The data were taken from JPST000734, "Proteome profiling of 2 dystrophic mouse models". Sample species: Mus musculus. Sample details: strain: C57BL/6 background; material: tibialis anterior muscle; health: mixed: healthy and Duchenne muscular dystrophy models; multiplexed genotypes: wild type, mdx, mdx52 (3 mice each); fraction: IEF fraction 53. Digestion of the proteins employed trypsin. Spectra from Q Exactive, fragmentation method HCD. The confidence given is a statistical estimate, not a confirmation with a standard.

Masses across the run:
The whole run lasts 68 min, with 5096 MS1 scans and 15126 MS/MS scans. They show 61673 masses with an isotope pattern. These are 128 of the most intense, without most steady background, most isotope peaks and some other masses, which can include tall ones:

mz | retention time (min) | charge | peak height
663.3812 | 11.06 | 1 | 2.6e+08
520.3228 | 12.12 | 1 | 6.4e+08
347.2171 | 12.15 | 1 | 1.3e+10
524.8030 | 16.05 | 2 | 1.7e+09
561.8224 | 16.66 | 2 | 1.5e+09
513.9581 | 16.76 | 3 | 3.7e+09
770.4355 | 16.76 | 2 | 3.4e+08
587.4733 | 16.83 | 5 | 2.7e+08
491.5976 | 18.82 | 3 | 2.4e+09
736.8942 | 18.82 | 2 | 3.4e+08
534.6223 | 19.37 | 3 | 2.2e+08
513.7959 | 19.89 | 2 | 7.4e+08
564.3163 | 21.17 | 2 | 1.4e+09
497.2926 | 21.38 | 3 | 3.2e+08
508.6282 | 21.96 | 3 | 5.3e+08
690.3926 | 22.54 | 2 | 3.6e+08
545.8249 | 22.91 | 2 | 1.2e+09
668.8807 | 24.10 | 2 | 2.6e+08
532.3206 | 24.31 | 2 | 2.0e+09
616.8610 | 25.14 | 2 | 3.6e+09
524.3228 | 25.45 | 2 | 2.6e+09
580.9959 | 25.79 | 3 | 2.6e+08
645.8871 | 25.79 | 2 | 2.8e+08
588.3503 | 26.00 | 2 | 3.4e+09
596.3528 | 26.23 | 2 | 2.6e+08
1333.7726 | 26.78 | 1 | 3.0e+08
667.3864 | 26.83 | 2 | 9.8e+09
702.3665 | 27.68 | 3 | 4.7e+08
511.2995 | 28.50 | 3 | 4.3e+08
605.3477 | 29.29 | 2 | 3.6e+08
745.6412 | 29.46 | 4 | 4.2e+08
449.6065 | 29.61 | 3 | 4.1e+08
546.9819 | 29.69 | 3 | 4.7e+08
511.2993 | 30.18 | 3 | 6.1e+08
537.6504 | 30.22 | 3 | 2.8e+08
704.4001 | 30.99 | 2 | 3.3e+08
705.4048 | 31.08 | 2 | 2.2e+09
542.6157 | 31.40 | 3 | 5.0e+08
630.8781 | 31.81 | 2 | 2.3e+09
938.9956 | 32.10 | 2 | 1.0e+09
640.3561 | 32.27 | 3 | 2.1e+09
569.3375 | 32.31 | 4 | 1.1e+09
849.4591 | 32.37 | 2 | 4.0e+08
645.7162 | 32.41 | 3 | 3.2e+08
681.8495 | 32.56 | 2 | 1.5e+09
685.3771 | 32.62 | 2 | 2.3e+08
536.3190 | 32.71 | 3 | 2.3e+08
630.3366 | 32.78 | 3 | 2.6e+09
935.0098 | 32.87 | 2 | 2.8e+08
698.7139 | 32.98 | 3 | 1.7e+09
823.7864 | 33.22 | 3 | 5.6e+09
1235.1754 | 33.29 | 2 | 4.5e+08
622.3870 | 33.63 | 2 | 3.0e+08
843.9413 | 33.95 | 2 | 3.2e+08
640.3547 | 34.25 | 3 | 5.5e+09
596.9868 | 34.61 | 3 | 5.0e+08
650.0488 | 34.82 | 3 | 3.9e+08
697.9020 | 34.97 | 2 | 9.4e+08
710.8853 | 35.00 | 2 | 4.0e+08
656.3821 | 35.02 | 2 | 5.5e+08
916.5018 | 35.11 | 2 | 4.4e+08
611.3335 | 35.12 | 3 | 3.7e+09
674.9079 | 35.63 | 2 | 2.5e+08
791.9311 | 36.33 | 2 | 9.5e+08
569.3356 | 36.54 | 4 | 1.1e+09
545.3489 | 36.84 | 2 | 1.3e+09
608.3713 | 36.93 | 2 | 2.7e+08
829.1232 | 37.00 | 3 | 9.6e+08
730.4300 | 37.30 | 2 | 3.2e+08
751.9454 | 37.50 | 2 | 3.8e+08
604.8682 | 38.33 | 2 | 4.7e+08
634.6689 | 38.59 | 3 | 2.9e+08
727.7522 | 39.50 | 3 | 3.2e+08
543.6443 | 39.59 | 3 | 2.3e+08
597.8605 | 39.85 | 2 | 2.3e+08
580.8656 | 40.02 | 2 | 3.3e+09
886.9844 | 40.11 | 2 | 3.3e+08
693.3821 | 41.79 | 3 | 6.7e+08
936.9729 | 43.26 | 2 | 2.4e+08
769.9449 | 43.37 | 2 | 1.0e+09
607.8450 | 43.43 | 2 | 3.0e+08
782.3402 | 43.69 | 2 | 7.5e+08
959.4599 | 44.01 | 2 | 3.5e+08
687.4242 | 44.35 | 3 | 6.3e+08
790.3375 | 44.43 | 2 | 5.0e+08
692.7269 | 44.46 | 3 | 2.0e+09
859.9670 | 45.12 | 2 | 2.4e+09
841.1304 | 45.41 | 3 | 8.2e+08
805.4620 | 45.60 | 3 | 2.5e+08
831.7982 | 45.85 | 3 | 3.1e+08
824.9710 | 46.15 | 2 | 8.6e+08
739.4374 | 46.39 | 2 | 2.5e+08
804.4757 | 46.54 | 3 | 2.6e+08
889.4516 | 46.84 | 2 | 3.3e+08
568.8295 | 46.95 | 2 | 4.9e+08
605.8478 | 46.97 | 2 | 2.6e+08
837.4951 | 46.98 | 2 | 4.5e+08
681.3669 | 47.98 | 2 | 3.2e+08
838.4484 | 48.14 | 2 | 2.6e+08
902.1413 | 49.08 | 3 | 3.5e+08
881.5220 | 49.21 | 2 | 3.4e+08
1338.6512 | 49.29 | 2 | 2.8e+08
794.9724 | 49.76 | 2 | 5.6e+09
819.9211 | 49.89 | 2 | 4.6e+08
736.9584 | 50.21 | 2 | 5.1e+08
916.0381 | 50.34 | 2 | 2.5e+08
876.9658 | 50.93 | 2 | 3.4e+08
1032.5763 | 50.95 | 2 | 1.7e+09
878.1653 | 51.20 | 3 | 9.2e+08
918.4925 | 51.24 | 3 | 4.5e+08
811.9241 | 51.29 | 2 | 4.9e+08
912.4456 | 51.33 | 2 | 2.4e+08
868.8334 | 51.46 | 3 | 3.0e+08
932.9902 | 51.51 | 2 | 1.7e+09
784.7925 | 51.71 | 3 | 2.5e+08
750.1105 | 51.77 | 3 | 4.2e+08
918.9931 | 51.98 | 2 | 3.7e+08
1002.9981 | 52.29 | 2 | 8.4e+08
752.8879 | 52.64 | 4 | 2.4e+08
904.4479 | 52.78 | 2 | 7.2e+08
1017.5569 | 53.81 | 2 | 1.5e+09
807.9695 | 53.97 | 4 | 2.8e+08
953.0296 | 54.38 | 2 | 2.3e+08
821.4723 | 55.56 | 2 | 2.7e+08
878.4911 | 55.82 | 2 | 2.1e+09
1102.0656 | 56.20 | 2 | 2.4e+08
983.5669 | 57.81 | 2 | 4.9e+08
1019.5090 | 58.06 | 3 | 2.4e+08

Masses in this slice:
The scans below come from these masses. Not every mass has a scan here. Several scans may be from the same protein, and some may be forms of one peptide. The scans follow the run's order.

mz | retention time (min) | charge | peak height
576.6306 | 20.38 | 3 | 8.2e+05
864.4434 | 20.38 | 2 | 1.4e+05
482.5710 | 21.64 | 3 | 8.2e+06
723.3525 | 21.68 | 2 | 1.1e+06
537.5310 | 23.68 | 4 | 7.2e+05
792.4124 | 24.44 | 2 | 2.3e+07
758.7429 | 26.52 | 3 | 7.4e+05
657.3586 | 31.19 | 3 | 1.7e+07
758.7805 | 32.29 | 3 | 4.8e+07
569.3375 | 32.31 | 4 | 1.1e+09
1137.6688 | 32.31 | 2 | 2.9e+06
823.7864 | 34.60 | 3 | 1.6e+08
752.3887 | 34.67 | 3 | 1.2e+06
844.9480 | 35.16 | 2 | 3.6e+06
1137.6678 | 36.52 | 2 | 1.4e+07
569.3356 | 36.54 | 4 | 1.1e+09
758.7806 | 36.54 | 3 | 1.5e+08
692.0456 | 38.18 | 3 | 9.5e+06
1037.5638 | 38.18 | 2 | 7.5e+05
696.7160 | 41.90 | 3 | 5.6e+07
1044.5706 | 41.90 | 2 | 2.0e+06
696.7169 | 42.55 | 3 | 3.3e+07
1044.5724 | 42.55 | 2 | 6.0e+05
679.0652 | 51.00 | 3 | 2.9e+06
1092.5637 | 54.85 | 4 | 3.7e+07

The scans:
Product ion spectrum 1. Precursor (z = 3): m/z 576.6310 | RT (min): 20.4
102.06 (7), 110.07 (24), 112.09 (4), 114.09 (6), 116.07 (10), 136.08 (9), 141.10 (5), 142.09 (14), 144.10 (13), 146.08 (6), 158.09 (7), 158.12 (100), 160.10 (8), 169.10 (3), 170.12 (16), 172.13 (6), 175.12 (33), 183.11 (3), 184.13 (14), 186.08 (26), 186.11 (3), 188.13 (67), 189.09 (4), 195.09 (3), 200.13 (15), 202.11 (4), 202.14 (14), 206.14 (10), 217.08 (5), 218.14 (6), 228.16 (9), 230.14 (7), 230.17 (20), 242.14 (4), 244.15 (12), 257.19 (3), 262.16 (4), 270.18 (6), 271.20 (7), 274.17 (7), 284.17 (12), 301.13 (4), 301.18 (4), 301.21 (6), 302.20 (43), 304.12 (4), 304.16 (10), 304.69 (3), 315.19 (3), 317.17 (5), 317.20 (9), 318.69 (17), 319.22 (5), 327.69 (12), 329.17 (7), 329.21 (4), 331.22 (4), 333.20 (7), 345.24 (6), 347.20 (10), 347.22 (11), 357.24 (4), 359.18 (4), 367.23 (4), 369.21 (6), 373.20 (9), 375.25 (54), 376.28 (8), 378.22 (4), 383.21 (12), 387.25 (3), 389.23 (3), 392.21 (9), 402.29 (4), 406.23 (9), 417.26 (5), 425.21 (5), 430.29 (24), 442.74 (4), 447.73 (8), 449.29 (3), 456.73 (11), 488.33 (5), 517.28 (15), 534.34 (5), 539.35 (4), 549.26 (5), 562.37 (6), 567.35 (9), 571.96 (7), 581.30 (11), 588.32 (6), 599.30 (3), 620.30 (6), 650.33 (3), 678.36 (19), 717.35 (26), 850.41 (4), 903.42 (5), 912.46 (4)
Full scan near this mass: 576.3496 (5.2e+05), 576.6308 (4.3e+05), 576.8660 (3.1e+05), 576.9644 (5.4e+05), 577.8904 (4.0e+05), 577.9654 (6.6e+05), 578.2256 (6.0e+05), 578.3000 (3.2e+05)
Ion assignments: 175.12 -> y1, 347.20 -> y3, 549.26 -> y5, 620.30 -> y6, 717.35 -> y7, 359.18 -> y7++, 317.20 -> b1, 430.29 -> b2, 567.35 -> b3, 284.17 -> b3++, 327.69 -> b4++, 392.21 -> b5++, 912.46 -> b6, 456.73 -> b6++, 158.09 -> y1-NH3, 318.69 -> b4-H2O++, 383.21 -> b5-H2O++, 447.73 -> b6-H2O++, 581.30 -> b9-H2O++, 402.29 -> a2, 539.35 -> a3, 102.06 -> Imm-E, 110.07 -> Imm-H, 112.09 -> Imm-R-NH3, 230.17 -> whole tag
Likeliest peptide: [TMT6plex]-SLHSEEVPASDTAR - 0.99
From: IQ motif and SEC7 domain-containing protein 1 (Iqsec1, Q8R0S2)

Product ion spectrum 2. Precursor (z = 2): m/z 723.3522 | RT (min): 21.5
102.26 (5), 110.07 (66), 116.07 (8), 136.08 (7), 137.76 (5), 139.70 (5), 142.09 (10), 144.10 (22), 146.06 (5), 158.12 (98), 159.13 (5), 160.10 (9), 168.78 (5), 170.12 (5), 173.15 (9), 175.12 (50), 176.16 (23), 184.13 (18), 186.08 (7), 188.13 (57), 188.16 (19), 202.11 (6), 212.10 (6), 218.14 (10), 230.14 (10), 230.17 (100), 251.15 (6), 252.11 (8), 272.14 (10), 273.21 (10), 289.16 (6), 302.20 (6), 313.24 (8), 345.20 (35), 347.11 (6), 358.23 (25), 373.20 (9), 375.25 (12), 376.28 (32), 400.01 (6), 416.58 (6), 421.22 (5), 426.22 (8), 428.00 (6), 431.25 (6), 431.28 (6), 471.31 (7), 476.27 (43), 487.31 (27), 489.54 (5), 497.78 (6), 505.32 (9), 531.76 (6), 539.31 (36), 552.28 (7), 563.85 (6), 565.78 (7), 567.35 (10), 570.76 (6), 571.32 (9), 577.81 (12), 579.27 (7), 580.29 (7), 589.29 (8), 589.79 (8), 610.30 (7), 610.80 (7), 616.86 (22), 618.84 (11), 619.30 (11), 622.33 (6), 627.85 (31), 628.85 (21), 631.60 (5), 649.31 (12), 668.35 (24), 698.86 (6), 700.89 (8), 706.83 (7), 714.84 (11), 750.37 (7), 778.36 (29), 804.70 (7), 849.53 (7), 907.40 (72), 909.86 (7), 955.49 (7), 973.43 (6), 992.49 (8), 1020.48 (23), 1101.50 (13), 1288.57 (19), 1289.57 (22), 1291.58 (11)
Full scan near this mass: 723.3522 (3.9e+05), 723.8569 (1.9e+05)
Ion assignments: 175.12 -> y1, 289.16 -> y2, 426.22 -> y3, 539.31 -> y4, 668.35 -> y5, 1101.50 -> y8, 345.20 -> b1, 649.31 -> b3, 778.36 -> b4, 907.40 -> b5, 1020.48 -> b6, 579.27 -> b7++, 272.14 -> y2-NH3, 570.76 -> b7-NH3++, 431.25 -> a2, 750.37 -> a4, 992.49 -> a6, 714.84 -> parent-NH3++, 110.07 -> Imm-H, 230.17 -> whole tag
Likeliest peptide: [TMT6plex]-DNW[Trp->Kynurenin]EELHNR - 0.90
From: Puromycin-sensitive aminopeptidase (Npepps, Q11011)

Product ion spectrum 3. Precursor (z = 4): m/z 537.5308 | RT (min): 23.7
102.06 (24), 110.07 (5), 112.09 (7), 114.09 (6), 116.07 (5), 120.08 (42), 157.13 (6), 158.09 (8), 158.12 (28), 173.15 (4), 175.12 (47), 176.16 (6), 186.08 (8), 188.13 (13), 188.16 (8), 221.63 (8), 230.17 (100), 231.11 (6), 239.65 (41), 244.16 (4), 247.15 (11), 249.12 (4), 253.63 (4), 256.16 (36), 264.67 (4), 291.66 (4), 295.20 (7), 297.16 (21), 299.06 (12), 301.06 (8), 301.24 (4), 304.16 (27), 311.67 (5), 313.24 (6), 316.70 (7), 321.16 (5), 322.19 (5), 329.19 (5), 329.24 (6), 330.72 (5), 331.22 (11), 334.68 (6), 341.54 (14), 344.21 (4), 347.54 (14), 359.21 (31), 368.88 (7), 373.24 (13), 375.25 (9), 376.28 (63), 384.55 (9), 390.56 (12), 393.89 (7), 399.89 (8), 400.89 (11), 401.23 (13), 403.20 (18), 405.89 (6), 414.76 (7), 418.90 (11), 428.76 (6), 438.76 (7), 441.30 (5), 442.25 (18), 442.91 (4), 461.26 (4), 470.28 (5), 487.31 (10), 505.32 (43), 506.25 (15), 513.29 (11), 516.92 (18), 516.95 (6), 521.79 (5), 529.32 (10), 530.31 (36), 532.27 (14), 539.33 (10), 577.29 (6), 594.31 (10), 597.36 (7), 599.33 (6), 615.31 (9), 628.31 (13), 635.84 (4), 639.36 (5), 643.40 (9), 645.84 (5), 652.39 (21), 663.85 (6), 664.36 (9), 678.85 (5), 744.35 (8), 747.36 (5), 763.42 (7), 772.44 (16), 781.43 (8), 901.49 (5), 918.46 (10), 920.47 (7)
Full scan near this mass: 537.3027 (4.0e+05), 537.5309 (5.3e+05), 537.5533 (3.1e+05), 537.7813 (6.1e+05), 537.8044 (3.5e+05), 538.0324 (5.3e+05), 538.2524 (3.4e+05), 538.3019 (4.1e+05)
Ion assignments: no ion series assigned
Likeliest peptide: not identified

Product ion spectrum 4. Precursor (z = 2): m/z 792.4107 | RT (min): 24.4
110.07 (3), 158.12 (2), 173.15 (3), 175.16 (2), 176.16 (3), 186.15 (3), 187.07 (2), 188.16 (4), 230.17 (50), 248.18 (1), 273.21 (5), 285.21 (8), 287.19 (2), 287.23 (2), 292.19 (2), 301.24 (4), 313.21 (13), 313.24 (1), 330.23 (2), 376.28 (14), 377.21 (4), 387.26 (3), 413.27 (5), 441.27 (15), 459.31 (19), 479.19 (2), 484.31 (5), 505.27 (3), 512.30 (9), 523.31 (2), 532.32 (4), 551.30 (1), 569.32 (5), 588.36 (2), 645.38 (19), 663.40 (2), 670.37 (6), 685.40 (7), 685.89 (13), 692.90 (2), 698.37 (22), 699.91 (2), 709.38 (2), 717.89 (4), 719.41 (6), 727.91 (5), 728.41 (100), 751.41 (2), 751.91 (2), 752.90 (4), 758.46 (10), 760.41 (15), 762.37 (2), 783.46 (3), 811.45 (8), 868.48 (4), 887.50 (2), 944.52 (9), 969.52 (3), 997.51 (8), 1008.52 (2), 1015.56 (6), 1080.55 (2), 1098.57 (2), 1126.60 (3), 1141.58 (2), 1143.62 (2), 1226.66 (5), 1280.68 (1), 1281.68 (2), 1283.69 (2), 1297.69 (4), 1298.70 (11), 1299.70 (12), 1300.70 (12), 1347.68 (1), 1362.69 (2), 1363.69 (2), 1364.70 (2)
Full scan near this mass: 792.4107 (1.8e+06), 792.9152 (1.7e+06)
Ion assignments: 376.28 -> y1, 523.31 -> y2, 709.38 -> y4, 1008.52 -> y7, 377.21 -> b1, 505.27 -> b2, 762.37 -> b5, 459.31 -> y2-CH4SO, 588.36 -> y3-CH4SO, 645.38 -> y4-CH4SO, 758.46 -> y5-CH4SO, 887.50 -> y6-CH4SO, 944.52 -> y7-CH4SO, 1015.56 -> y8-CH4SO, 1143.62 -> y9-CH4SO, 441.27 -> b2-CH4SO, 512.30 -> b3-CH4SO, 569.32 -> b4-CH4SO, 698.37 -> b5-CH4SO, 811.45 -> b6-CH4SO, 868.48 -> b7-CH4SO, 997.51 -> b8-CH4SO, 760.41 -> parent-CH4SO++, 230.17 -> whole tag
Likeliest peptide: [TMT6plex]-M[Oxidation]QAGEIGEM[Oxidation]K[TMT6plex] - 0.90
From: Y-box-binding protein 3 (Ybx3, Q9JKB3)

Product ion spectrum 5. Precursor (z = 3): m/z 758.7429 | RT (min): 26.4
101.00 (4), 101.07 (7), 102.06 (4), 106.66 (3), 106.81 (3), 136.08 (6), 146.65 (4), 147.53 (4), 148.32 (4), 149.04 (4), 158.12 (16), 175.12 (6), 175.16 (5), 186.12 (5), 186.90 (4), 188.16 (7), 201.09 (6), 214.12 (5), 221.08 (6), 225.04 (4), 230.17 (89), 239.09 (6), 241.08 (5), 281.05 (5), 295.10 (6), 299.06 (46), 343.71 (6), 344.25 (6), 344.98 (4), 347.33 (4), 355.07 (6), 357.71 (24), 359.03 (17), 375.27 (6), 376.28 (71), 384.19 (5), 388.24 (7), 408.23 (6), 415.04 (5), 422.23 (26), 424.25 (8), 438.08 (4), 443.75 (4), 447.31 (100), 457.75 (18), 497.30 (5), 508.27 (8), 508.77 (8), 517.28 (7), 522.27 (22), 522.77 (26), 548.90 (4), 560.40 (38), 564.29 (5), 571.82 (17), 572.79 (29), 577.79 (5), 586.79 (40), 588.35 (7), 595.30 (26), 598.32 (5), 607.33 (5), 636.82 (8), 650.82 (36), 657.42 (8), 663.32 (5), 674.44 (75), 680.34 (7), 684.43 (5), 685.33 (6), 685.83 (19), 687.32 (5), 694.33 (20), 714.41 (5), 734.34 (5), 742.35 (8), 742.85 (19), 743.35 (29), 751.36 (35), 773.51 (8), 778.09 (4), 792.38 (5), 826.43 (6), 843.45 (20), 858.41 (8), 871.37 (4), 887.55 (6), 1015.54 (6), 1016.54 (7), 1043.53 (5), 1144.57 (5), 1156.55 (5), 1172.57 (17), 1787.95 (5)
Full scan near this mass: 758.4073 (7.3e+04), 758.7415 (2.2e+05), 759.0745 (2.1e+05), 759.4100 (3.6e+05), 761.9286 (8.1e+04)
Ion assignments: 376.28 -> y1, 447.31 -> y2, 560.40 -> y3, 674.44 -> y4, 773.51 -> y5, 887.55 -> y6, 714.41 -> b4, 357.71 -> b4++, 843.45 -> b5, 422.23 -> b5++, 457.75 -> b6++, 1043.53 -> b7, 522.27 -> b7++, 1172.57 -> b8, 586.79 -> b8++, 650.82 -> b9++, 694.33 -> b10++, 751.36 -> b11++, 657.42 -> y4-NH3, 497.30 -> b2-NH3, 826.43 -> b5-NH3, 577.79 -> b8-H2O++, 685.33 -> b10-H2O++, 685.83 -> b10-NH3++, 742.35 -> b11-H2O++, 742.85 -> b11-NH3++, 792.38 -> b12-NH3++, 1015.54 -> a7, 186.12 -> int. NV-CO, 201.09 -> int. AE, 214.12 -> int. NV, 101.07 -> Imm-Q, 102.06 -> Imm-E, 230.17 -> whole tag, 522.77 -> b7++ 13C, 743.35 -> b11-NH3++ 13C, 1016.54 -> a7 13C
Likeliest peptide: [TMT6plex]-RQAEEAEEQSNVNLAK[TMT6plex] - 0.99
From: Myosin-4 (Myh4, Q5SX39) (or a close relative)

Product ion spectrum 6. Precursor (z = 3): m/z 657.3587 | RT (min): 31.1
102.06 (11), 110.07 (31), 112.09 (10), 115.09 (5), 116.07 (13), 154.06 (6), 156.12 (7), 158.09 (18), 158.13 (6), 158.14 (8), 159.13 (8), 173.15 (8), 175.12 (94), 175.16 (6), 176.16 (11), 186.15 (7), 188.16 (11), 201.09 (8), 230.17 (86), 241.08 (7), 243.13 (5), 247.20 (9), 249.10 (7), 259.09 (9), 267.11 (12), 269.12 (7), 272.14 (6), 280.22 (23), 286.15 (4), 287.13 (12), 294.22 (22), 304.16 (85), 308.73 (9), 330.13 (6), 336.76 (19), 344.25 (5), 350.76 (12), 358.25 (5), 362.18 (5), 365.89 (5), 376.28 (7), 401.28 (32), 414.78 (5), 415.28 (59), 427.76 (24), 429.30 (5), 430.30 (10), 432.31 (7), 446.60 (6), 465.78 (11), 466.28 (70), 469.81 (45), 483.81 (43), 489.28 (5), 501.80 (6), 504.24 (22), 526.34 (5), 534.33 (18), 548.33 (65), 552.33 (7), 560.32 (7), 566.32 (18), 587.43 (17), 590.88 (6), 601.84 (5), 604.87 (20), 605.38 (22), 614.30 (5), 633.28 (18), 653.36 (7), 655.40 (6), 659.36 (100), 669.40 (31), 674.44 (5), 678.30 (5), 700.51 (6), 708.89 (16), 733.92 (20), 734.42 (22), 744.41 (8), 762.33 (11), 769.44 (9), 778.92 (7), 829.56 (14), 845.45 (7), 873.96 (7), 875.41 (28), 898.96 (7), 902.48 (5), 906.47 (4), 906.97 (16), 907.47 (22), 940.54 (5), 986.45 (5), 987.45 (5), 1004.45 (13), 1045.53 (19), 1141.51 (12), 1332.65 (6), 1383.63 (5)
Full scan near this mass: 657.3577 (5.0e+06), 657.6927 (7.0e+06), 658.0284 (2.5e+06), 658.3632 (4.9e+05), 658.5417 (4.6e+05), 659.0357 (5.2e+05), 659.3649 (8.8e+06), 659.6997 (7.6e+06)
Ion assignments: 175.12 -> y1, 304.16 -> y2, 504.24 -> y4, 633.28 -> y5, 762.33 -> y6, 875.41 -> y7, 1004.45 -> y8, 1141.51 -> y9, 1383.63 -> y11, 587.43 -> b1, 294.22 -> b1++, 700.51 -> b2, 350.76 -> b2++, 829.56 -> b3, 415.28 -> b3++, 483.81 -> b4++, 548.33 -> b5++, 604.87 -> b6++, 669.40 -> b7++, 733.92 -> b8++, 769.44 -> b9++, 158.09 -> y1-NH3, 286.15 -> y2-H2O, 287.13 -> y2-NH3, 201.09 -> int. EA, 241.08 -> int. EE-H2O, 243.13 -> int. IQ[Deamidated], 259.09 -> int. EE, 267.11 -> int. Q[Deamidated]H, 330.13 -> int. EEA, 102.06 -> Imm-E, 110.07 -> Imm-H, 112.09 -> Imm-R-NH3, 230.17 -> whole tag, 605.38 -> b6++ 13C, 734.42 -> b8++ 13C
Likeliest peptide: [TMT6plex]-K[TMT6plex]IQ[Deamidated]HELEEAEER - 0.50; [TMT6plex]-K[TMT6plex]LQ[Deamidated]HELEEAEER - 0.50
From: Myosin-4 (Myh4, Q5SX39) (or a close relative)

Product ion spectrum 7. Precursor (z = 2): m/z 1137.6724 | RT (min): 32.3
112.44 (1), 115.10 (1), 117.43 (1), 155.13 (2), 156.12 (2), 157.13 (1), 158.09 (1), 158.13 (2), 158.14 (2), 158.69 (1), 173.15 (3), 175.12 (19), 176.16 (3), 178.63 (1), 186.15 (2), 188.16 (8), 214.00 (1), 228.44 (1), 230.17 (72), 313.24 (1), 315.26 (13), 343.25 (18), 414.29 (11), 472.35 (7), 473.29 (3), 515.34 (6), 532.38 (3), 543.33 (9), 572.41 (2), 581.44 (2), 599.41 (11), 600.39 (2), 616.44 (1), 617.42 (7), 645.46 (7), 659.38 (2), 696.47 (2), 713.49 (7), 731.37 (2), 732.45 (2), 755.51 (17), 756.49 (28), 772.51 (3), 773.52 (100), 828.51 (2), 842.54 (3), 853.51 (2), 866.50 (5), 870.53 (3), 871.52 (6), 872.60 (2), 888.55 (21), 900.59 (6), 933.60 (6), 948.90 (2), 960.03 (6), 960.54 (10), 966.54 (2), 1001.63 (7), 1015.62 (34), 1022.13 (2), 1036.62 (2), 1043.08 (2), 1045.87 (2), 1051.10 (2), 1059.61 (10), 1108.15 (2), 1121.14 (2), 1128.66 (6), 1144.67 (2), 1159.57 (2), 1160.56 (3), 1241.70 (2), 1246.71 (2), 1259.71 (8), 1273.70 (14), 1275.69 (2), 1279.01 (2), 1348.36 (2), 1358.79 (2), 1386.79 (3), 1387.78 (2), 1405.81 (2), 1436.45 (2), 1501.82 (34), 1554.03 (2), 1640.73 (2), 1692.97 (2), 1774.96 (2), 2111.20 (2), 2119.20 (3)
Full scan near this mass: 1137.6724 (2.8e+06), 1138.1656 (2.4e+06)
Ion assignments: 175.12 -> y1, 532.38 -> y2, 645.46 -> y3, 773.52 -> y4, 888.55 -> y5, 1001.63 -> y6, 1259.71 -> y8, 866.50 -> y10++, 966.54 -> y12++, 343.25 -> b1, 414.29 -> b2, 543.33 -> b3, 900.59 -> b4, 1015.62 -> b5, 1144.67 -> b6, 1273.70 -> b7, 1386.79 -> b8, 1501.82 -> b9, 158.09 -> y1-NH3, 755.51 -> y4-H2O, 756.49 -> y4-NH3, 870.53 -> y5-H2O, 871.52 -> y5-NH3, 1241.70 -> y8-H2O, 315.26 -> a1, 515.34 -> a3, 872.60 -> a4, 1358.79 -> a8, 1128.66 -> parent-H2O++, 473.29 -> int. K[TMT6plex]D, 599.41 -> int. QLK[TMT6plex], 731.37 -> int. EK[TMT6plex]DE, 230.17 -> whole tag
Likeliest peptide: [TMT6plex]-IAEK[TMT6plex]DEEIDQLK[TMT6plex]R - 0.99
From: Myosin-4 (Myh4, Q5SX39) (or a close relative)

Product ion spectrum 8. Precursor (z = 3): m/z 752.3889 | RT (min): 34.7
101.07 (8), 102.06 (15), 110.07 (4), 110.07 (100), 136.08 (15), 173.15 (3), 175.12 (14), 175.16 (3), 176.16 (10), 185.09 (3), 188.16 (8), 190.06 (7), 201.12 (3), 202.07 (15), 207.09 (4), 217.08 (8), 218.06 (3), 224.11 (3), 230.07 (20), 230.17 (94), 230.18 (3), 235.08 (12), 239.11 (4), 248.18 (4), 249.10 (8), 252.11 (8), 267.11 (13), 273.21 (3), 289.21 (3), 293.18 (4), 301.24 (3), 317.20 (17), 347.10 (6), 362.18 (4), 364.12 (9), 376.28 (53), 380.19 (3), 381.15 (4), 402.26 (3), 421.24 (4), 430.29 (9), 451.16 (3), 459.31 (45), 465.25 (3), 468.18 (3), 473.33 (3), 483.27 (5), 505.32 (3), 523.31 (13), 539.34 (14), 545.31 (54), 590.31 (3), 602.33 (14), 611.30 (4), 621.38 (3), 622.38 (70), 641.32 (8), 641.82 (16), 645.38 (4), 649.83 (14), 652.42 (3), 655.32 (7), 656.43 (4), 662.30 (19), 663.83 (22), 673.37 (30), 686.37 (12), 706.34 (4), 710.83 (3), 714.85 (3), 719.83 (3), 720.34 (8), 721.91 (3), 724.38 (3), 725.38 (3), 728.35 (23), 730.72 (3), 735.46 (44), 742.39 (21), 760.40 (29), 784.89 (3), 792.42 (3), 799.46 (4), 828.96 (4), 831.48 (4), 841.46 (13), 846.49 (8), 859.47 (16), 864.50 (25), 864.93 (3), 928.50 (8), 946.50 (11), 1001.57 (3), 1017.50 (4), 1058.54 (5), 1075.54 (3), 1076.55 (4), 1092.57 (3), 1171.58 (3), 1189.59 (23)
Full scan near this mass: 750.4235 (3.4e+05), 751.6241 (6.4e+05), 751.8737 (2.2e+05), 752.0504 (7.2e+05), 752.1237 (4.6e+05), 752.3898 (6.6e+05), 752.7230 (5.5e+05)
Ion assignments: 376.28 -> y1, 523.31 -> y2, 686.37 -> y3, 799.46 -> y4, 928.50 -> y5, 590.31 -> y7++, 317.20 -> b1, 430.29 -> b2, 545.31 -> b3, 602.33 -> b4, 673.37 -> b5, 760.40 -> b6, 859.47 -> b7, 946.50 -> b8, 1075.54 -> b9, 1189.59 -> b10, 663.83 -> b11++, 728.35 -> b12++, 784.89 -> b13++, 459.31 -> y2-CH4SO, 622.38 -> y3-CH4SO, 735.46 -> y4-CH4SO, 864.50 -> y5-CH4SO, 1001.57 -> y6-CH4SO, 742.39 -> b6-H2O, 841.46 -> b7-H2O, 1171.58 -> b10-H2O, 655.32 -> b11-NH3++, 719.83 -> b12-NH3++, 289.21 -> a1, 645.38 -> a5, 831.48 -> a7, 730.72 -> parent-CH4SO+++, 217.08 -> int. SE, 224.11 -> int. NH-CO, 239.11 -> int. HE-CO, 249.10 -> int. HE-H2O, 252.11 -> int. NH, 267.11 -> int. HE, 362.18 -> int. HEI-H2O, 380.19 -> int. HEI, 381.15 -> int. ENH, 468.18 -> int. SENH, 102.06 -> Imm-E, 110.07 -> Imm-H, 136.08 -> Imm-Y, 230.17 -> whole tag, 720.34 -> b12-NH3++ 13C, 1076.55 -> b9 13C
Likeliest peptide: [TMT6plex]-SLDGASVSENHEIYM[Oxidation]K[TMT6plex] selected as M+1 - 0.99
From: Band 4.1-like protein 3 (Epb41l3, Q9WV92)

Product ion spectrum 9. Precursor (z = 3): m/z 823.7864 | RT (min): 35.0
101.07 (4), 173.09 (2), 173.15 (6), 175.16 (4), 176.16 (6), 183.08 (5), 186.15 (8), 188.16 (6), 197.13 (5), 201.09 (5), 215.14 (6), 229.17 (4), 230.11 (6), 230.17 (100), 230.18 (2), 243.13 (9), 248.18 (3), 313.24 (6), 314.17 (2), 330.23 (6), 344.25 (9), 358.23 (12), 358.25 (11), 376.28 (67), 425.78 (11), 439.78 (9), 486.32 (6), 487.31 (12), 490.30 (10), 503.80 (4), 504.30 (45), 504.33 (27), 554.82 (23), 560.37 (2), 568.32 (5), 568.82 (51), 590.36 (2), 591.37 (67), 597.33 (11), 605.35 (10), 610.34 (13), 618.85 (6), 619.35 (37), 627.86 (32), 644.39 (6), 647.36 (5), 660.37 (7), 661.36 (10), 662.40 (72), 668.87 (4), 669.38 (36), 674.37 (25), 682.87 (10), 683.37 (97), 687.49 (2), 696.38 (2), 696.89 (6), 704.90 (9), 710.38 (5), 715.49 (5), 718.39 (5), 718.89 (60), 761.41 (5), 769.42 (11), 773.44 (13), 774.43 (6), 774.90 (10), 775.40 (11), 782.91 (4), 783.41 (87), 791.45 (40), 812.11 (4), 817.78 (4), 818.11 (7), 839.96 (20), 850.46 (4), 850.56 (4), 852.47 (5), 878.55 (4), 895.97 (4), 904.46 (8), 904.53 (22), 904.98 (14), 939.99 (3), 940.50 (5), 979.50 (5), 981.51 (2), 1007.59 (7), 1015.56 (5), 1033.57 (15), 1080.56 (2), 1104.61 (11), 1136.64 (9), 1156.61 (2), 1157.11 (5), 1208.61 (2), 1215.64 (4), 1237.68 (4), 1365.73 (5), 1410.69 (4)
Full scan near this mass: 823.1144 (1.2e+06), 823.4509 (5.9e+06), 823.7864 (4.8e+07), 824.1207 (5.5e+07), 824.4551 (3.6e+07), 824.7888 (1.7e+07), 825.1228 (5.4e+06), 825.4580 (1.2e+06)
Ion assignments: 376.28 -> y1, 504.33 -> y2, 591.37 -> y3, 662.40 -> y4, 791.45 -> y5, 904.53 -> y6, 1033.57 -> y7, 1104.61 -> y8, 358.23 -> b1, 715.49 -> b2, 358.25 -> b2++, 878.55 -> b3, 439.78 -> b3++, 1007.59 -> b4, 504.30 -> b4++, 1136.64 -> b5, 568.82 -> b5++, 1237.68 -> b6, 619.35 -> b6++, 1365.73 -> b7, 683.37 -> b7++, 718.89 -> b8++, 783.41 -> b9++, 839.96 -> b10++, 939.99 -> b12++, 486.32 -> y2-H2O, 487.31 -> y2-NH3, 644.39 -> y4-H2O, 773.44 -> y5-H2O, 774.43 -> y5-NH3, 1015.56 -> y7-H2O, 1215.64 -> y9-NH3, 610.34 -> b6-H2O++, 674.37 -> b7-H2O++, 710.38 -> b8-NH3++, 774.90 -> b9-NH3++, 895.97 -> b11-NH3++, 330.23 -> a1, 687.49 -> a2, 850.56 -> a3, 817.78 -> parent-H2O+++, 818.11 -> parent-NH3+++, 173.09 -> int. AE-CO, 183.08 -> int. AE-H2O, 201.09 -> int. AE, 215.14 -> int. EL-CO, 230.11 -> int. TQ, 243.13 -> int. EL, 314.17 -> int. AEL, 101.07 -> Imm-Q, 230.17 -> whole tag, 775.40 -> b9-NH3++ 13C, 940.50 -> b12++ 13C
Likeliest peptide: [TMT6plex]-QK[TMT6plex]YEETQAELEASQK[TMT6plex] - 0.99
From: Myosin-4 (Myh4, Q5SX39)

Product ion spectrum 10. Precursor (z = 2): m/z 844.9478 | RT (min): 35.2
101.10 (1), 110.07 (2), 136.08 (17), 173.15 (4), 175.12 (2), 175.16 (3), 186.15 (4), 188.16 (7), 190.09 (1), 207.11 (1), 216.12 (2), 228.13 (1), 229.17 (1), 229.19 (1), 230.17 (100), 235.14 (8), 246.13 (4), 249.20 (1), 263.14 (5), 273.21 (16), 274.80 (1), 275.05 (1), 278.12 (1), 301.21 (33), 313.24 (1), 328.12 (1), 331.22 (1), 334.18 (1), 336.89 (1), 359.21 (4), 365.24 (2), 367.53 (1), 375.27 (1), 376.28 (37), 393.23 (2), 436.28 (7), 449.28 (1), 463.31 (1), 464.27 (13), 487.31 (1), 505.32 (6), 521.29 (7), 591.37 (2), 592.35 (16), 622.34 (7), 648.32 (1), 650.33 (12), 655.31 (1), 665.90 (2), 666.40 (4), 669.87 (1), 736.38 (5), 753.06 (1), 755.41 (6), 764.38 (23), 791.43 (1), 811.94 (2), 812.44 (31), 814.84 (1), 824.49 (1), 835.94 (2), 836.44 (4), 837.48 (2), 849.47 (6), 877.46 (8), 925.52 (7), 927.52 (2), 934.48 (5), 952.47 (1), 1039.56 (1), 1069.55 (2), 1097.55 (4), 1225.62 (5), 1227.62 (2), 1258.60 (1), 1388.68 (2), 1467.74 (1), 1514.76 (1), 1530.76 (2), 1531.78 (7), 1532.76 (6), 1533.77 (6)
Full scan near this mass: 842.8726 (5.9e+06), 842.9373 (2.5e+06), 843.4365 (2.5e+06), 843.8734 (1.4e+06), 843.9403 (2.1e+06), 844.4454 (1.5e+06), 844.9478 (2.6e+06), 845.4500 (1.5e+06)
Ion assignments: 376.28 -> y1, 505.32 -> y2, 592.35 -> y3, 755.41 -> y4, 812.44 -> y5, 925.52 -> y6, 1039.56 -> y7, 1225.62 -> y9, 1388.68 -> y10, 301.21 -> b1, 464.27 -> b2, 521.29 -> b3, 650.33 -> b4, 764.38 -> b5, 877.46 -> b6, 934.48 -> b7, 1097.55 -> b8, 487.31 -> y2-H2O, 273.21 -> a1, 436.28 -> a2, 622.34 -> a4, 736.38 -> a5, 849.47 -> a6, 1069.55 -> a8, 835.94 -> parent-H2O++, 836.44 -> parent-NH3++, 228.13 -> int. NI, 334.18 -> int. IGY, 136.08 -> Imm-Y, 230.17 -> whole tag
Likeliest peptide: [TMT6plex]-AYGENIGYSEK[TMT6plex] - 0.99
From: Sodium/potassium-transporting ATPase subunit beta-1 (Atp1b1, P14094)

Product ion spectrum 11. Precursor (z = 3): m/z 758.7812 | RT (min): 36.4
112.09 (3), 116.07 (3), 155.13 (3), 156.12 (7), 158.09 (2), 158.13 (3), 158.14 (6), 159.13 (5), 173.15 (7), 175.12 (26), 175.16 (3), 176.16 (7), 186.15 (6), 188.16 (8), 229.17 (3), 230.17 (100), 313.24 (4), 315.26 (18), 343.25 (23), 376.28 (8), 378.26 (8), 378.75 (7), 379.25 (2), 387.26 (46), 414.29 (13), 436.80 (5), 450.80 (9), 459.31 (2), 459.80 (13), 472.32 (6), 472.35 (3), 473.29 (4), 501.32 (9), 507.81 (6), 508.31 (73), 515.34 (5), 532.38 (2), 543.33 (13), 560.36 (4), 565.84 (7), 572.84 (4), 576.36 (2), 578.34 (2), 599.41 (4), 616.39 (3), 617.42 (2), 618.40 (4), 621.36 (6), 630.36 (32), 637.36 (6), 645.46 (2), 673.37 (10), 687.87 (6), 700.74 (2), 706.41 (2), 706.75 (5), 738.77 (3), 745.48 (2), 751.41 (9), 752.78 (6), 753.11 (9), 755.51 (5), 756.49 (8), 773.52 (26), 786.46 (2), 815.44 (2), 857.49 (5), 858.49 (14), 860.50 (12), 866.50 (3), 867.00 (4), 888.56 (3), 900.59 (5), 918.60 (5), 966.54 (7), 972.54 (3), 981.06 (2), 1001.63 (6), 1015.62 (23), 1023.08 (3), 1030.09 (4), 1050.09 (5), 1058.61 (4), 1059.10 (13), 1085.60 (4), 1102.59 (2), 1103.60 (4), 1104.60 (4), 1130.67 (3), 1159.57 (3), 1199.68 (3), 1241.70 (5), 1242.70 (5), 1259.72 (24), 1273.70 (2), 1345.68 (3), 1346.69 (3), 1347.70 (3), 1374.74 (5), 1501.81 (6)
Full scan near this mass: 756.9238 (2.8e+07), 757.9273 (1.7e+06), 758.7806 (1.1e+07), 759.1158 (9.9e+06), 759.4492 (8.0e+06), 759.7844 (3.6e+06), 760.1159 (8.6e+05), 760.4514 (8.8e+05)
Same neutral mass as scan 7, in a different charge state, but 4 min later. Shared peaks include scan 7's y1, y2, y3, y4, y6, y8, y10++ and y12++.
Ion assignments: 175.12 -> y1, 532.38 -> y2, 645.46 -> y3, 773.52 -> y4, 387.26 -> y4++, 1001.63 -> y6, 501.32 -> y6++, 1130.67 -> y7, 565.84 -> y7++, 1259.72 -> y8, 630.36 -> y8++, 1374.74 -> y9, 687.87 -> y9++, 866.50 -> y10++, 966.54 -> y12++, 343.25 -> b1, 414.29 -> b2, 543.33 -> b3, 900.59 -> b4, 450.80 -> b4++, 1015.62 -> b5, 508.31 -> b5++, 572.84 -> b6++, 1273.70 -> b7, 637.36 -> b7++, 1501.81 -> b9, 751.41 -> b9++, 815.44 -> b10++, 158.09 -> y1-NH3, 755.51 -> y4-H2O, 756.49 -> y4-NH3, 378.75 -> y4-NH3++, 1241.70 -> y8-H2O, 621.36 -> y8-H2O++, 857.49 -> y10-H2O++, 315.26 -> a1, 752.78 -> parent-H2O+++, 753.11 -> parent-NH3+++, 473.29 -> int. K[TMT6plex]D, 599.41 -> int. QLK[TMT6plex], 673.37 -> int. AEK[TMT6plex]D, 112.09 -> Imm-R-NH3, 230.17 -> whole tag, 867.00 -> y10++ 13C, 1242.70 -> y8-H2O 13C
Likeliest peptide: [TMT6plex]-IAEK[TMT6plex]DEEIDQLK[TMT6plex]R - 0.99
From: Myosin-4 (Myh4, Q5SX39) (or a close relative)

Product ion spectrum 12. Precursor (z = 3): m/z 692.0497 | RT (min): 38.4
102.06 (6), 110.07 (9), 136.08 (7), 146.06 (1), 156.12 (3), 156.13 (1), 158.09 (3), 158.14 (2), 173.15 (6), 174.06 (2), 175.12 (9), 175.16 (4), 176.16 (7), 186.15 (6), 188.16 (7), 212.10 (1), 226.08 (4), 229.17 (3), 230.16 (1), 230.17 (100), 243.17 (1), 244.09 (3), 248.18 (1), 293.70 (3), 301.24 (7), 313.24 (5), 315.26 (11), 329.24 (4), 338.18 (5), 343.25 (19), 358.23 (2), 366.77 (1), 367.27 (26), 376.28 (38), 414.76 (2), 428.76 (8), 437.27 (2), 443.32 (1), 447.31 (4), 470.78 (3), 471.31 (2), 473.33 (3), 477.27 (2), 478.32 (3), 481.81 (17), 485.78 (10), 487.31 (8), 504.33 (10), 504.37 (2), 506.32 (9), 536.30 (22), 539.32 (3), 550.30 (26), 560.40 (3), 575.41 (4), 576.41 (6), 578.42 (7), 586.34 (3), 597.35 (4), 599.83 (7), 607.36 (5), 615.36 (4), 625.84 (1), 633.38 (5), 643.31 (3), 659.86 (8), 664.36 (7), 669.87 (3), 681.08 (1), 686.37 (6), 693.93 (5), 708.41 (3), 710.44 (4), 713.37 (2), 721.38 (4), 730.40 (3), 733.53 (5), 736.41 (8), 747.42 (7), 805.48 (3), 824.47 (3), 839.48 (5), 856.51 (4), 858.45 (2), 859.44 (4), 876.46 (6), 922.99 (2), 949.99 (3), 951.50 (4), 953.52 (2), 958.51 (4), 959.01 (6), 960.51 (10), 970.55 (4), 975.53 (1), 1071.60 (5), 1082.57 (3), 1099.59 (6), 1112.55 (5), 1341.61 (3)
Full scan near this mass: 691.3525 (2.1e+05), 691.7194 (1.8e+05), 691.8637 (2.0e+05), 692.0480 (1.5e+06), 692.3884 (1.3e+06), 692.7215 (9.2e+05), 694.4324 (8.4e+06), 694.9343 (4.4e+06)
Ion assignments: 376.28 -> y1, 504.33 -> y2, 633.38 -> y3, 747.42 -> y4, 876.46 -> y5, 975.53 -> y6, 329.24 -> b1, 243.17 -> b2++, 856.51 -> b5, 428.76 -> b5++, 970.55 -> b6, 485.78 -> b6++, 1099.59 -> b7, 550.30 -> b7++, 599.83 -> b8++, 664.36 -> b9++, 721.38 -> b10++, 487.31 -> y2-NH3, 615.36 -> y3-H2O, 730.40 -> y4-NH3, 858.45 -> y5-H2O, 859.44 -> y5-NH3, 958.51 -> y6-NH3, 597.35 -> b3-NH3, 710.44 -> b4-NH3, 839.48 -> b5-NH3, 953.52 -> b6-NH3, 477.27 -> b6-NH3++, 1082.57 -> b7-NH3, 301.24 -> a1, 1071.60 -> a7, 686.37 -> parent-NH3+++, 102.06 -> Imm-E, 230.17 -> whole tag
Likeliest peptide: [TMT6plex]-VRELENEVENEQK[TMT6plex] - 0.90
From: Myosin-4 (Myh4, Q5SX39)

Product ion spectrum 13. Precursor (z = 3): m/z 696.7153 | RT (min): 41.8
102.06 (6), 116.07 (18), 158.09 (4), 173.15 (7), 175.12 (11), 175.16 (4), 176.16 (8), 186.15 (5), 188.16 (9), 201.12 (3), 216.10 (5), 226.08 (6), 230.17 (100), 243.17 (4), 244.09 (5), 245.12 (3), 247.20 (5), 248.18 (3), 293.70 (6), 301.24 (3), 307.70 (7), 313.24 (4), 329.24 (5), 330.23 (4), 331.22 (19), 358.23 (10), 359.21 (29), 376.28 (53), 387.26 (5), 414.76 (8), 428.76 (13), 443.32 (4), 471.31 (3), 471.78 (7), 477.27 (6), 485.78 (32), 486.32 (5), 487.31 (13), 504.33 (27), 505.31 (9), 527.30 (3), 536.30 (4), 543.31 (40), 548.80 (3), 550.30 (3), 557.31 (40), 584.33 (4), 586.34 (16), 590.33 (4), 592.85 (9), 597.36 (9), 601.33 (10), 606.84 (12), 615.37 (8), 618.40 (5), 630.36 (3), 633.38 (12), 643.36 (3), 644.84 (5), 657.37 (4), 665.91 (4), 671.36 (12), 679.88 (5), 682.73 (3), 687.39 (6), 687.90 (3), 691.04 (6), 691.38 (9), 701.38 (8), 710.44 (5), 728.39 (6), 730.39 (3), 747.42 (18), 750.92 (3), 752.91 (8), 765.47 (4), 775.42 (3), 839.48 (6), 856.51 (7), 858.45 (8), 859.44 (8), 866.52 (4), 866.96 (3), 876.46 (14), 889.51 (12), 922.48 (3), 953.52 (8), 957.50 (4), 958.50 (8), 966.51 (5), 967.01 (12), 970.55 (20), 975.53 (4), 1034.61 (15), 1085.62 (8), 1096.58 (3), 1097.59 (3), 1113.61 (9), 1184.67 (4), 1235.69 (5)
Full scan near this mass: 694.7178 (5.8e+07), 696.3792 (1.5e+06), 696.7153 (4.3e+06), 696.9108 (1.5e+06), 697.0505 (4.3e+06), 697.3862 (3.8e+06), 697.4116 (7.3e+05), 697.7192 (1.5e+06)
Relative to scan 12, this peptide measures about 14.00 Da heavier. The peaks in common include that scan's b6, b6++, y1, y2, y3, y4, y5 and y6. Moved by the same mass, divided by the ion's charge: scan 12's b7 to 1113.61, b7++ to 557.31, b8++ to 606.84, b9++ to 671.36, b10++ to 728.39.
Ion assignments: 376.28 -> y1, 504.33 -> y2, 633.38 -> y3, 747.42 -> y4, 876.46 -> y5, 975.53 -> y6, 329.24 -> b1, 243.17 -> b2++, 307.70 -> b3++, 856.51 -> b5, 428.76 -> b5++, 970.55 -> b6, 485.78 -> b6++, 1113.61 -> b7, 557.31 -> b7++, 606.84 -> b8++, 671.36 -> b9++, 728.39 -> b10++, 486.32 -> y2-H2O, 487.31 -> y2-NH3, 615.37 -> y3-H2O, 730.39 -> y4-NH3, 858.45 -> y5-H2O, 859.44 -> y5-NH3, 958.50 -> y6-NH3, 597.36 -> b3-NH3, 710.44 -> b4-NH3, 839.48 -> b5-NH3, 953.52 -> b6-NH3, 477.27 -> b6-NH3++, 1096.58 -> b7-NH3, 548.80 -> b7-NH3++, 301.24 -> a1, 1085.62 -> a7, 691.04 -> parent-NH3+++, 216.10 -> int. EN-CO, 226.08 -> int. EN-H2O, 244.09 -> int. EN, 102.06 -> Imm-E, 230.17 -> whole tag, 691.38 -> parent-NH3+++ 13C, 1097.59 -> b7-NH3 13C
Likeliest peptide: [TMT6plex]-VRELENE[Methyl]VENEQK[TMT6plex] - 0.90
From: Myosin-4 (Myh4, Q5SX39)

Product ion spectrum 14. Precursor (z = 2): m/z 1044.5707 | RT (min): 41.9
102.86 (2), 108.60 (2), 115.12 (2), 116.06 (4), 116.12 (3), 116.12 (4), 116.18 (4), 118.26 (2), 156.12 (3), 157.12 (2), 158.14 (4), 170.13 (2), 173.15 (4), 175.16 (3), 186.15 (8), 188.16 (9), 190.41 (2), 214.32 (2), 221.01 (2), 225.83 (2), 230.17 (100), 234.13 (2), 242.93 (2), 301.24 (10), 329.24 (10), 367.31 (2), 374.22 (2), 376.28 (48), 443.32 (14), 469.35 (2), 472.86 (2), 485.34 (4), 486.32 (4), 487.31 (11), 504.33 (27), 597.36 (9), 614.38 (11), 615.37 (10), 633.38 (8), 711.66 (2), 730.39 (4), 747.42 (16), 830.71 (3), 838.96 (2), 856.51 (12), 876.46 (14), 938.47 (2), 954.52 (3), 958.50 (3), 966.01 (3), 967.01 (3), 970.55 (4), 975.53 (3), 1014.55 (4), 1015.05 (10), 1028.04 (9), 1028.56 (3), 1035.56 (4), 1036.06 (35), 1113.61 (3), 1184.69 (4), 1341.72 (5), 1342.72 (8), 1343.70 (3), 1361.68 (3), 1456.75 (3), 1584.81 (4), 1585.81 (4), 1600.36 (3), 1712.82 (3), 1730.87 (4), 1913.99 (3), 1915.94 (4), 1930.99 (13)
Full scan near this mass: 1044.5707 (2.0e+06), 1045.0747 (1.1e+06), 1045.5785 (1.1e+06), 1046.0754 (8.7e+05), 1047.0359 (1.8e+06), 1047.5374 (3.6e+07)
The same neutral mass as scan 13, at another charge and at about the same time. Shared peaks include scan 13's b6, b7, y1, y2, y3, y4, y5 and y6.
Ion assignments: 376.28 -> y1, 504.33 -> y2, 633.38 -> y3, 747.42 -> y4, 876.46 -> y5, 975.53 -> y6, 1361.68 -> y9, 329.24 -> b1, 485.34 -> b2, 614.38 -> b3, 856.51 -> b5, 970.55 -> b6, 1113.61 -> b7, 1341.72 -> b9, 1584.81 -> b11, 486.32 -> y2-H2O, 487.31 -> y2-NH3, 615.37 -> y3-H2O, 730.39 -> y4-NH3, 958.50 -> y6-NH3, 1456.75 -> y10-H2O, 597.36 -> b3-NH3, 301.24 -> a1, 1035.56 -> parent-H2O++, 1036.06 -> parent-NH3++, 230.17 -> whole tag, 1342.72 -> b9 13C, 1585.81 -> b11 13C
Likeliest peptide: [TMT6plex]-VRELENE[Methyl]VENEQK[TMT6plex] - 0.90
From: Myosin-4 (Myh4, Q5SX39)

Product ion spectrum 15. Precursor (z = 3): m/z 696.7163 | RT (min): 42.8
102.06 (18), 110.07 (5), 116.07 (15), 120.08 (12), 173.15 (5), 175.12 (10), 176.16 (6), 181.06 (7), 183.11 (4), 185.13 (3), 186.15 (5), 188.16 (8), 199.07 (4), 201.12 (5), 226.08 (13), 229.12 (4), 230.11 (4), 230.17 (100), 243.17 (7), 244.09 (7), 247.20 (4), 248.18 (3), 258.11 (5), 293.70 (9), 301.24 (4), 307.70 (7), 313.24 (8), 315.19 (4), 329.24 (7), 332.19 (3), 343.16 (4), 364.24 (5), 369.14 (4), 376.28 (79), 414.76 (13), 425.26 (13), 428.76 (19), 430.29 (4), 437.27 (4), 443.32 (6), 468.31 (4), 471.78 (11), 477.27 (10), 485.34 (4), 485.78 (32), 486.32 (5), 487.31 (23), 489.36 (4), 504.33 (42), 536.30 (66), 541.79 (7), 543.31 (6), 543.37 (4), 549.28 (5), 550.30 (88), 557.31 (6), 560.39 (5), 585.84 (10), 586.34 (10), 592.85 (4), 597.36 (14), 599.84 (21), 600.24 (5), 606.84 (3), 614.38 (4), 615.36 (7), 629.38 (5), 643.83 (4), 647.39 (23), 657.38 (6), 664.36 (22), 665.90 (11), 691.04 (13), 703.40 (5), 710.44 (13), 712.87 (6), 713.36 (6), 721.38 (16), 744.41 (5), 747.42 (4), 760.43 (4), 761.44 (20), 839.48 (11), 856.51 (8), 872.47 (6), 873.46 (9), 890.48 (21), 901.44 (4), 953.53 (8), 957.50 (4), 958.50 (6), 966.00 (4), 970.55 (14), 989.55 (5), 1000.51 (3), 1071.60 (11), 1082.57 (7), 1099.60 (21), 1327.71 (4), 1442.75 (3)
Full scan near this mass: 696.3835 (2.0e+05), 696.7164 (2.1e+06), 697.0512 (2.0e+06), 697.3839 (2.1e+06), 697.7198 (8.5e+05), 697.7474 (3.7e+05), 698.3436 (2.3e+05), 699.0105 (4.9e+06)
Same neutral mass as scan 14, at another charge. A modification may sit on another residue here, which would move the fragments between the two sites. Shared peaks include scan 14's b1, b2, b3, b5, b6, y1 and y2.
Ion assignments: 376.28 -> y1, 504.33 -> y2, 647.39 -> y3, 761.44 -> y4, 890.48 -> y5, 989.55 -> y6, 329.24 -> b1, 485.34 -> b2, 243.17 -> b2++, 614.38 -> b3, 307.70 -> b3++, 364.24 -> b4++, 856.51 -> b5, 428.76 -> b5++, 970.55 -> b6, 485.78 -> b6++, 1099.60 -> b7, 550.30 -> b7++, 599.84 -> b8++, 1327.71 -> b9, 664.36 -> b9++, 721.38 -> b10++, 486.32 -> y2-H2O, 487.31 -> y2-NH3, 629.38 -> y3-H2O, 315.19 -> y3-H2O++, 744.41 -> y4-NH3, 872.47 -> y5-H2O, 873.46 -> y5-NH3, 468.31 -> b2-NH3, 597.36 -> b3-NH3, 710.44 -> b4-NH3, 839.48 -> b5-NH3, 953.53 -> b6-NH3, 477.27 -> b6-NH3++, 1082.57 -> b7-NH3, 541.79 -> b7-NH3++, 712.87 -> b10-NH3++, 301.24 -> a1, 1071.60 -> a7, 691.04 -> parent-NH3+++, 201.12 -> int. EV-CO, 226.08 -> int. EN-H2O, 229.12 -> int. EV, 230.11 -> int. NE[Methyl]-CO, 244.09 -> int. EN, 258.11 -> int. NE[Methyl], 343.16 -> int. NEV, 102.06 -> Imm-E, 230.17 -> whole tag, 713.36 -> b10-NH3++ 13C
Likeliest peptide: [TMT6plex]-VRELENEVENE[Methyl]QK[TMT6plex] - 0.90
From: Myosin-4 (Myh4, Q5SX39)

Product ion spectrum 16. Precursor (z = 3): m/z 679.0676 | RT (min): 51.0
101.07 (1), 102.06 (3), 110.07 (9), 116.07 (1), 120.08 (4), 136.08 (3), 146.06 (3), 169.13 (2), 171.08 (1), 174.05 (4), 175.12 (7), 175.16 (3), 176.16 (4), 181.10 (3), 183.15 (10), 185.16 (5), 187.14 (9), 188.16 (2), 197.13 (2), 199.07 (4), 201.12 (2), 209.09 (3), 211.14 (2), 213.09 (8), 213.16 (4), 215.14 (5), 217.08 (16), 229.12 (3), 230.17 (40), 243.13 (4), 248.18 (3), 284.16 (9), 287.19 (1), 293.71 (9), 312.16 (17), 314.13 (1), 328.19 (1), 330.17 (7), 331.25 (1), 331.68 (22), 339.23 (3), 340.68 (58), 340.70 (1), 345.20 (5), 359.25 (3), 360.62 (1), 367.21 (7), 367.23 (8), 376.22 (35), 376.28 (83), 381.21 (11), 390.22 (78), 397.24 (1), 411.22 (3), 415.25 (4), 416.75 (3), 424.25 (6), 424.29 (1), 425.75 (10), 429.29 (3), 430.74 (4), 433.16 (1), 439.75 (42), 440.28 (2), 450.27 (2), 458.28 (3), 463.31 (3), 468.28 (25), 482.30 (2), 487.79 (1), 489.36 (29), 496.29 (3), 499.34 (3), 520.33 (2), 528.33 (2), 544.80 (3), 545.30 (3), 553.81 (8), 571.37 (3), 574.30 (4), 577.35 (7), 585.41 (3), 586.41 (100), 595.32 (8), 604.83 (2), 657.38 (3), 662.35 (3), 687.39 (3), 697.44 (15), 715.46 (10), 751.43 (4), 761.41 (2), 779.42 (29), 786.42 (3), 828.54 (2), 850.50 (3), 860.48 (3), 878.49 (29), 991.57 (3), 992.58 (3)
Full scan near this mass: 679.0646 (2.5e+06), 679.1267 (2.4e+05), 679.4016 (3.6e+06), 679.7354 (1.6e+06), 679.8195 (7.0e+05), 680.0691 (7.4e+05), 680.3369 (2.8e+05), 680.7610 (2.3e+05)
Ion assignments: 376.28 -> y1, 489.36 -> y2, 586.41 -> y3, 293.71 -> y3++, 715.46 -> y4, 828.54 -> y5, 367.23 -> b1, 468.28 -> b2, 340.68 -> b4++, 779.42 -> b5, 390.22 -> b5++, 878.49 -> b6, 439.75 -> b6++, 991.57 -> b7, 496.29 -> b7++, 553.81 -> b8++, 359.25 -> y1-NH3, 697.44 -> y4-H2O, 450.27 -> b2-H2O, 662.35 -> b4-H2O, 331.68 -> b4-H2O++, 761.41 -> b5-H2O, 381.21 -> b5-H2O++, 860.48 -> b6-H2O, 430.74 -> b6-H2O++, 544.80 -> b8-H2O++, 595.32 -> b9-H2O++, 339.23 -> a1, 440.28 -> a2, 751.43 -> a5, 850.50 -> a6, 183.15 -> int. PL-CO, 185.16 -> int. VL-CO, 187.14 -> int. TL-CO, 197.13 -> int. TL-H2O, 199.07 -> int. DT-H2O, 201.12 -> int. LD-CO, 211.14 -> int. PL, 213.09 -> int. PD, 213.16 -> int. VL, 215.14 -> int. TL, 217.08 -> int. DT, 229.12 -> int. LD, 243.13 -> int. LE, 312.16 -> int. PDV, 314.13 -> int. TPD, 328.19 -> int. VLD, 330.17 -> int. LDT, 411.22 -> int. PDVV, 102.06 -> Imm-E, 110.07 -> Imm-H, 230.17 -> whole tag, 545.30 -> b8-H2O++ 13C
Likeliest peptide: [TMT6plex]-HTPDVVLDTLEPLK[TMT6plex] - 0.99
From: SLIT-ROBO Rho GTPase-activating protein 2 (Srgap2, Q91Z67)

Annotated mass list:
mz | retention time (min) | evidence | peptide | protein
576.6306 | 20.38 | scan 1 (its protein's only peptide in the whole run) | [TMT6plex]-SLHSEEVPASDTAR | Iqsec1 (rests on one peptide)
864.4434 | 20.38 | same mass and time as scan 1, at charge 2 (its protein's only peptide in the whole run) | [TMT6plex]-SLHSEEVPASDTAR | Iqsec1 (rests on one peptide)
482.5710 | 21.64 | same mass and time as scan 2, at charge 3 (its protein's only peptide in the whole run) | [TMT6plex]-DNW[Trp->Kynurenin]EELHNR | Npepps (rests on one peptide)
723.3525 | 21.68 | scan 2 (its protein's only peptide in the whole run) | [TMT6plex]-DNW[Trp->Kynurenin]EELHNR | Npepps (rests on one peptide)
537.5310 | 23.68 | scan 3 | unknown | -
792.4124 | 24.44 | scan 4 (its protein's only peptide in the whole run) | [TMT6plex]-M[Oxidation]QAGEIGEM[Oxidation]K[TMT6plex] | Ybx3 (rests on one peptide)
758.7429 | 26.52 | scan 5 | [TMT6plex]-RQAEEAEEQSNVNLAK[TMT6plex] | Myh4 (or a close relative)
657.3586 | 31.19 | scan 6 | [TMT6plex]-K[TMT6plex]IQ[Deamidated]HELEEAEER (I or L uncertain) | Myh4 (or a close relative)
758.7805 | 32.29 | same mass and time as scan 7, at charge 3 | [TMT6plex]-IAEK[TMT6plex]DEEIDQLK[TMT6plex]R | Myh4 (or a close relative)
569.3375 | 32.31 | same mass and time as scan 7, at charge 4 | [TMT6plex]-IAEK[TMT6plex]DEEIDQLK[TMT6plex]R | Myh4 (or a close relative)
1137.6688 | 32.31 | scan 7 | [TMT6plex]-IAEK[TMT6plex]DEEIDQLK[TMT6plex]R | Myh4 (or a close relative)
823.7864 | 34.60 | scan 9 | [TMT6plex]-QK[TMT6plex]YEETQAELEASQK[TMT6plex] | Myh4
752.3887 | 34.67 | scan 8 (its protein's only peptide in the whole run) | [TMT6plex]-SLDGASVSENHEIYM[Oxidation]K[TMT6plex] selected as M+1 | Epb41l3 (rests on one peptide)
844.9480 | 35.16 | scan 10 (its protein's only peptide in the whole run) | [TMT6plex]-AYGENIGYSEK[TMT6plex] | Atp1b1 (rests on one peptide)
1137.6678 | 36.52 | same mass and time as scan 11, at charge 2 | [TMT6plex]-IAEK[TMT6plex]DEEIDQLK[TMT6plex]R | Myh4 (or a close relative)
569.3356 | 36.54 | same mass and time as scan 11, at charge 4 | [TMT6plex]-IAEK[TMT6plex]DEEIDQLK[TMT6plex]R | Myh4 (or a close relative)
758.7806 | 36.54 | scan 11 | [TMT6plex]-IAEK[TMT6plex]DEEIDQLK[TMT6plex]R | Myh4 (or a close relative)
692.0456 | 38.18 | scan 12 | [TMT6plex]-VRELENEVENEQK[TMT6plex] | Myh4
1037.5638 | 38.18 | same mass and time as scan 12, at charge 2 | [TMT6plex]-VRELENEVENEQK[TMT6plex] | Myh4
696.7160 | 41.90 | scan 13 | [TMT6plex]-VRELENE[Methyl]VENEQK[TMT6plex] | Myh4
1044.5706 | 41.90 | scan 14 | [TMT6plex]-VRELENE[Methyl]VENEQK[TMT6plex] | Myh4
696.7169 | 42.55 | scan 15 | [TMT6plex]-VRELENEVENE[Methyl]QK[TMT6plex] | Myh4
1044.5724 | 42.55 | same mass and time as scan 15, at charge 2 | [TMT6plex]-VRELENEVENE[Methyl]QK[TMT6plex] | Myh4
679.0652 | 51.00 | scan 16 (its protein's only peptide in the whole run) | [TMT6plex]-HTPDVVLDTLEPLK[TMT6plex] | Srgap2 (rests on one peptide)
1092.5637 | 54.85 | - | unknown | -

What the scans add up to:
- Scans 5, 6, 7, 9, 11, 12, 13, 14 and 15: 5 peptides of Myosin-4 (Myh4, Q5SX39). These scans cover residues 1462-1476, 1580-1592, 1823-1835, 1884-1899 and 1902-1913 of its 1939 residues. 3 of the peptides could also come from a close relative.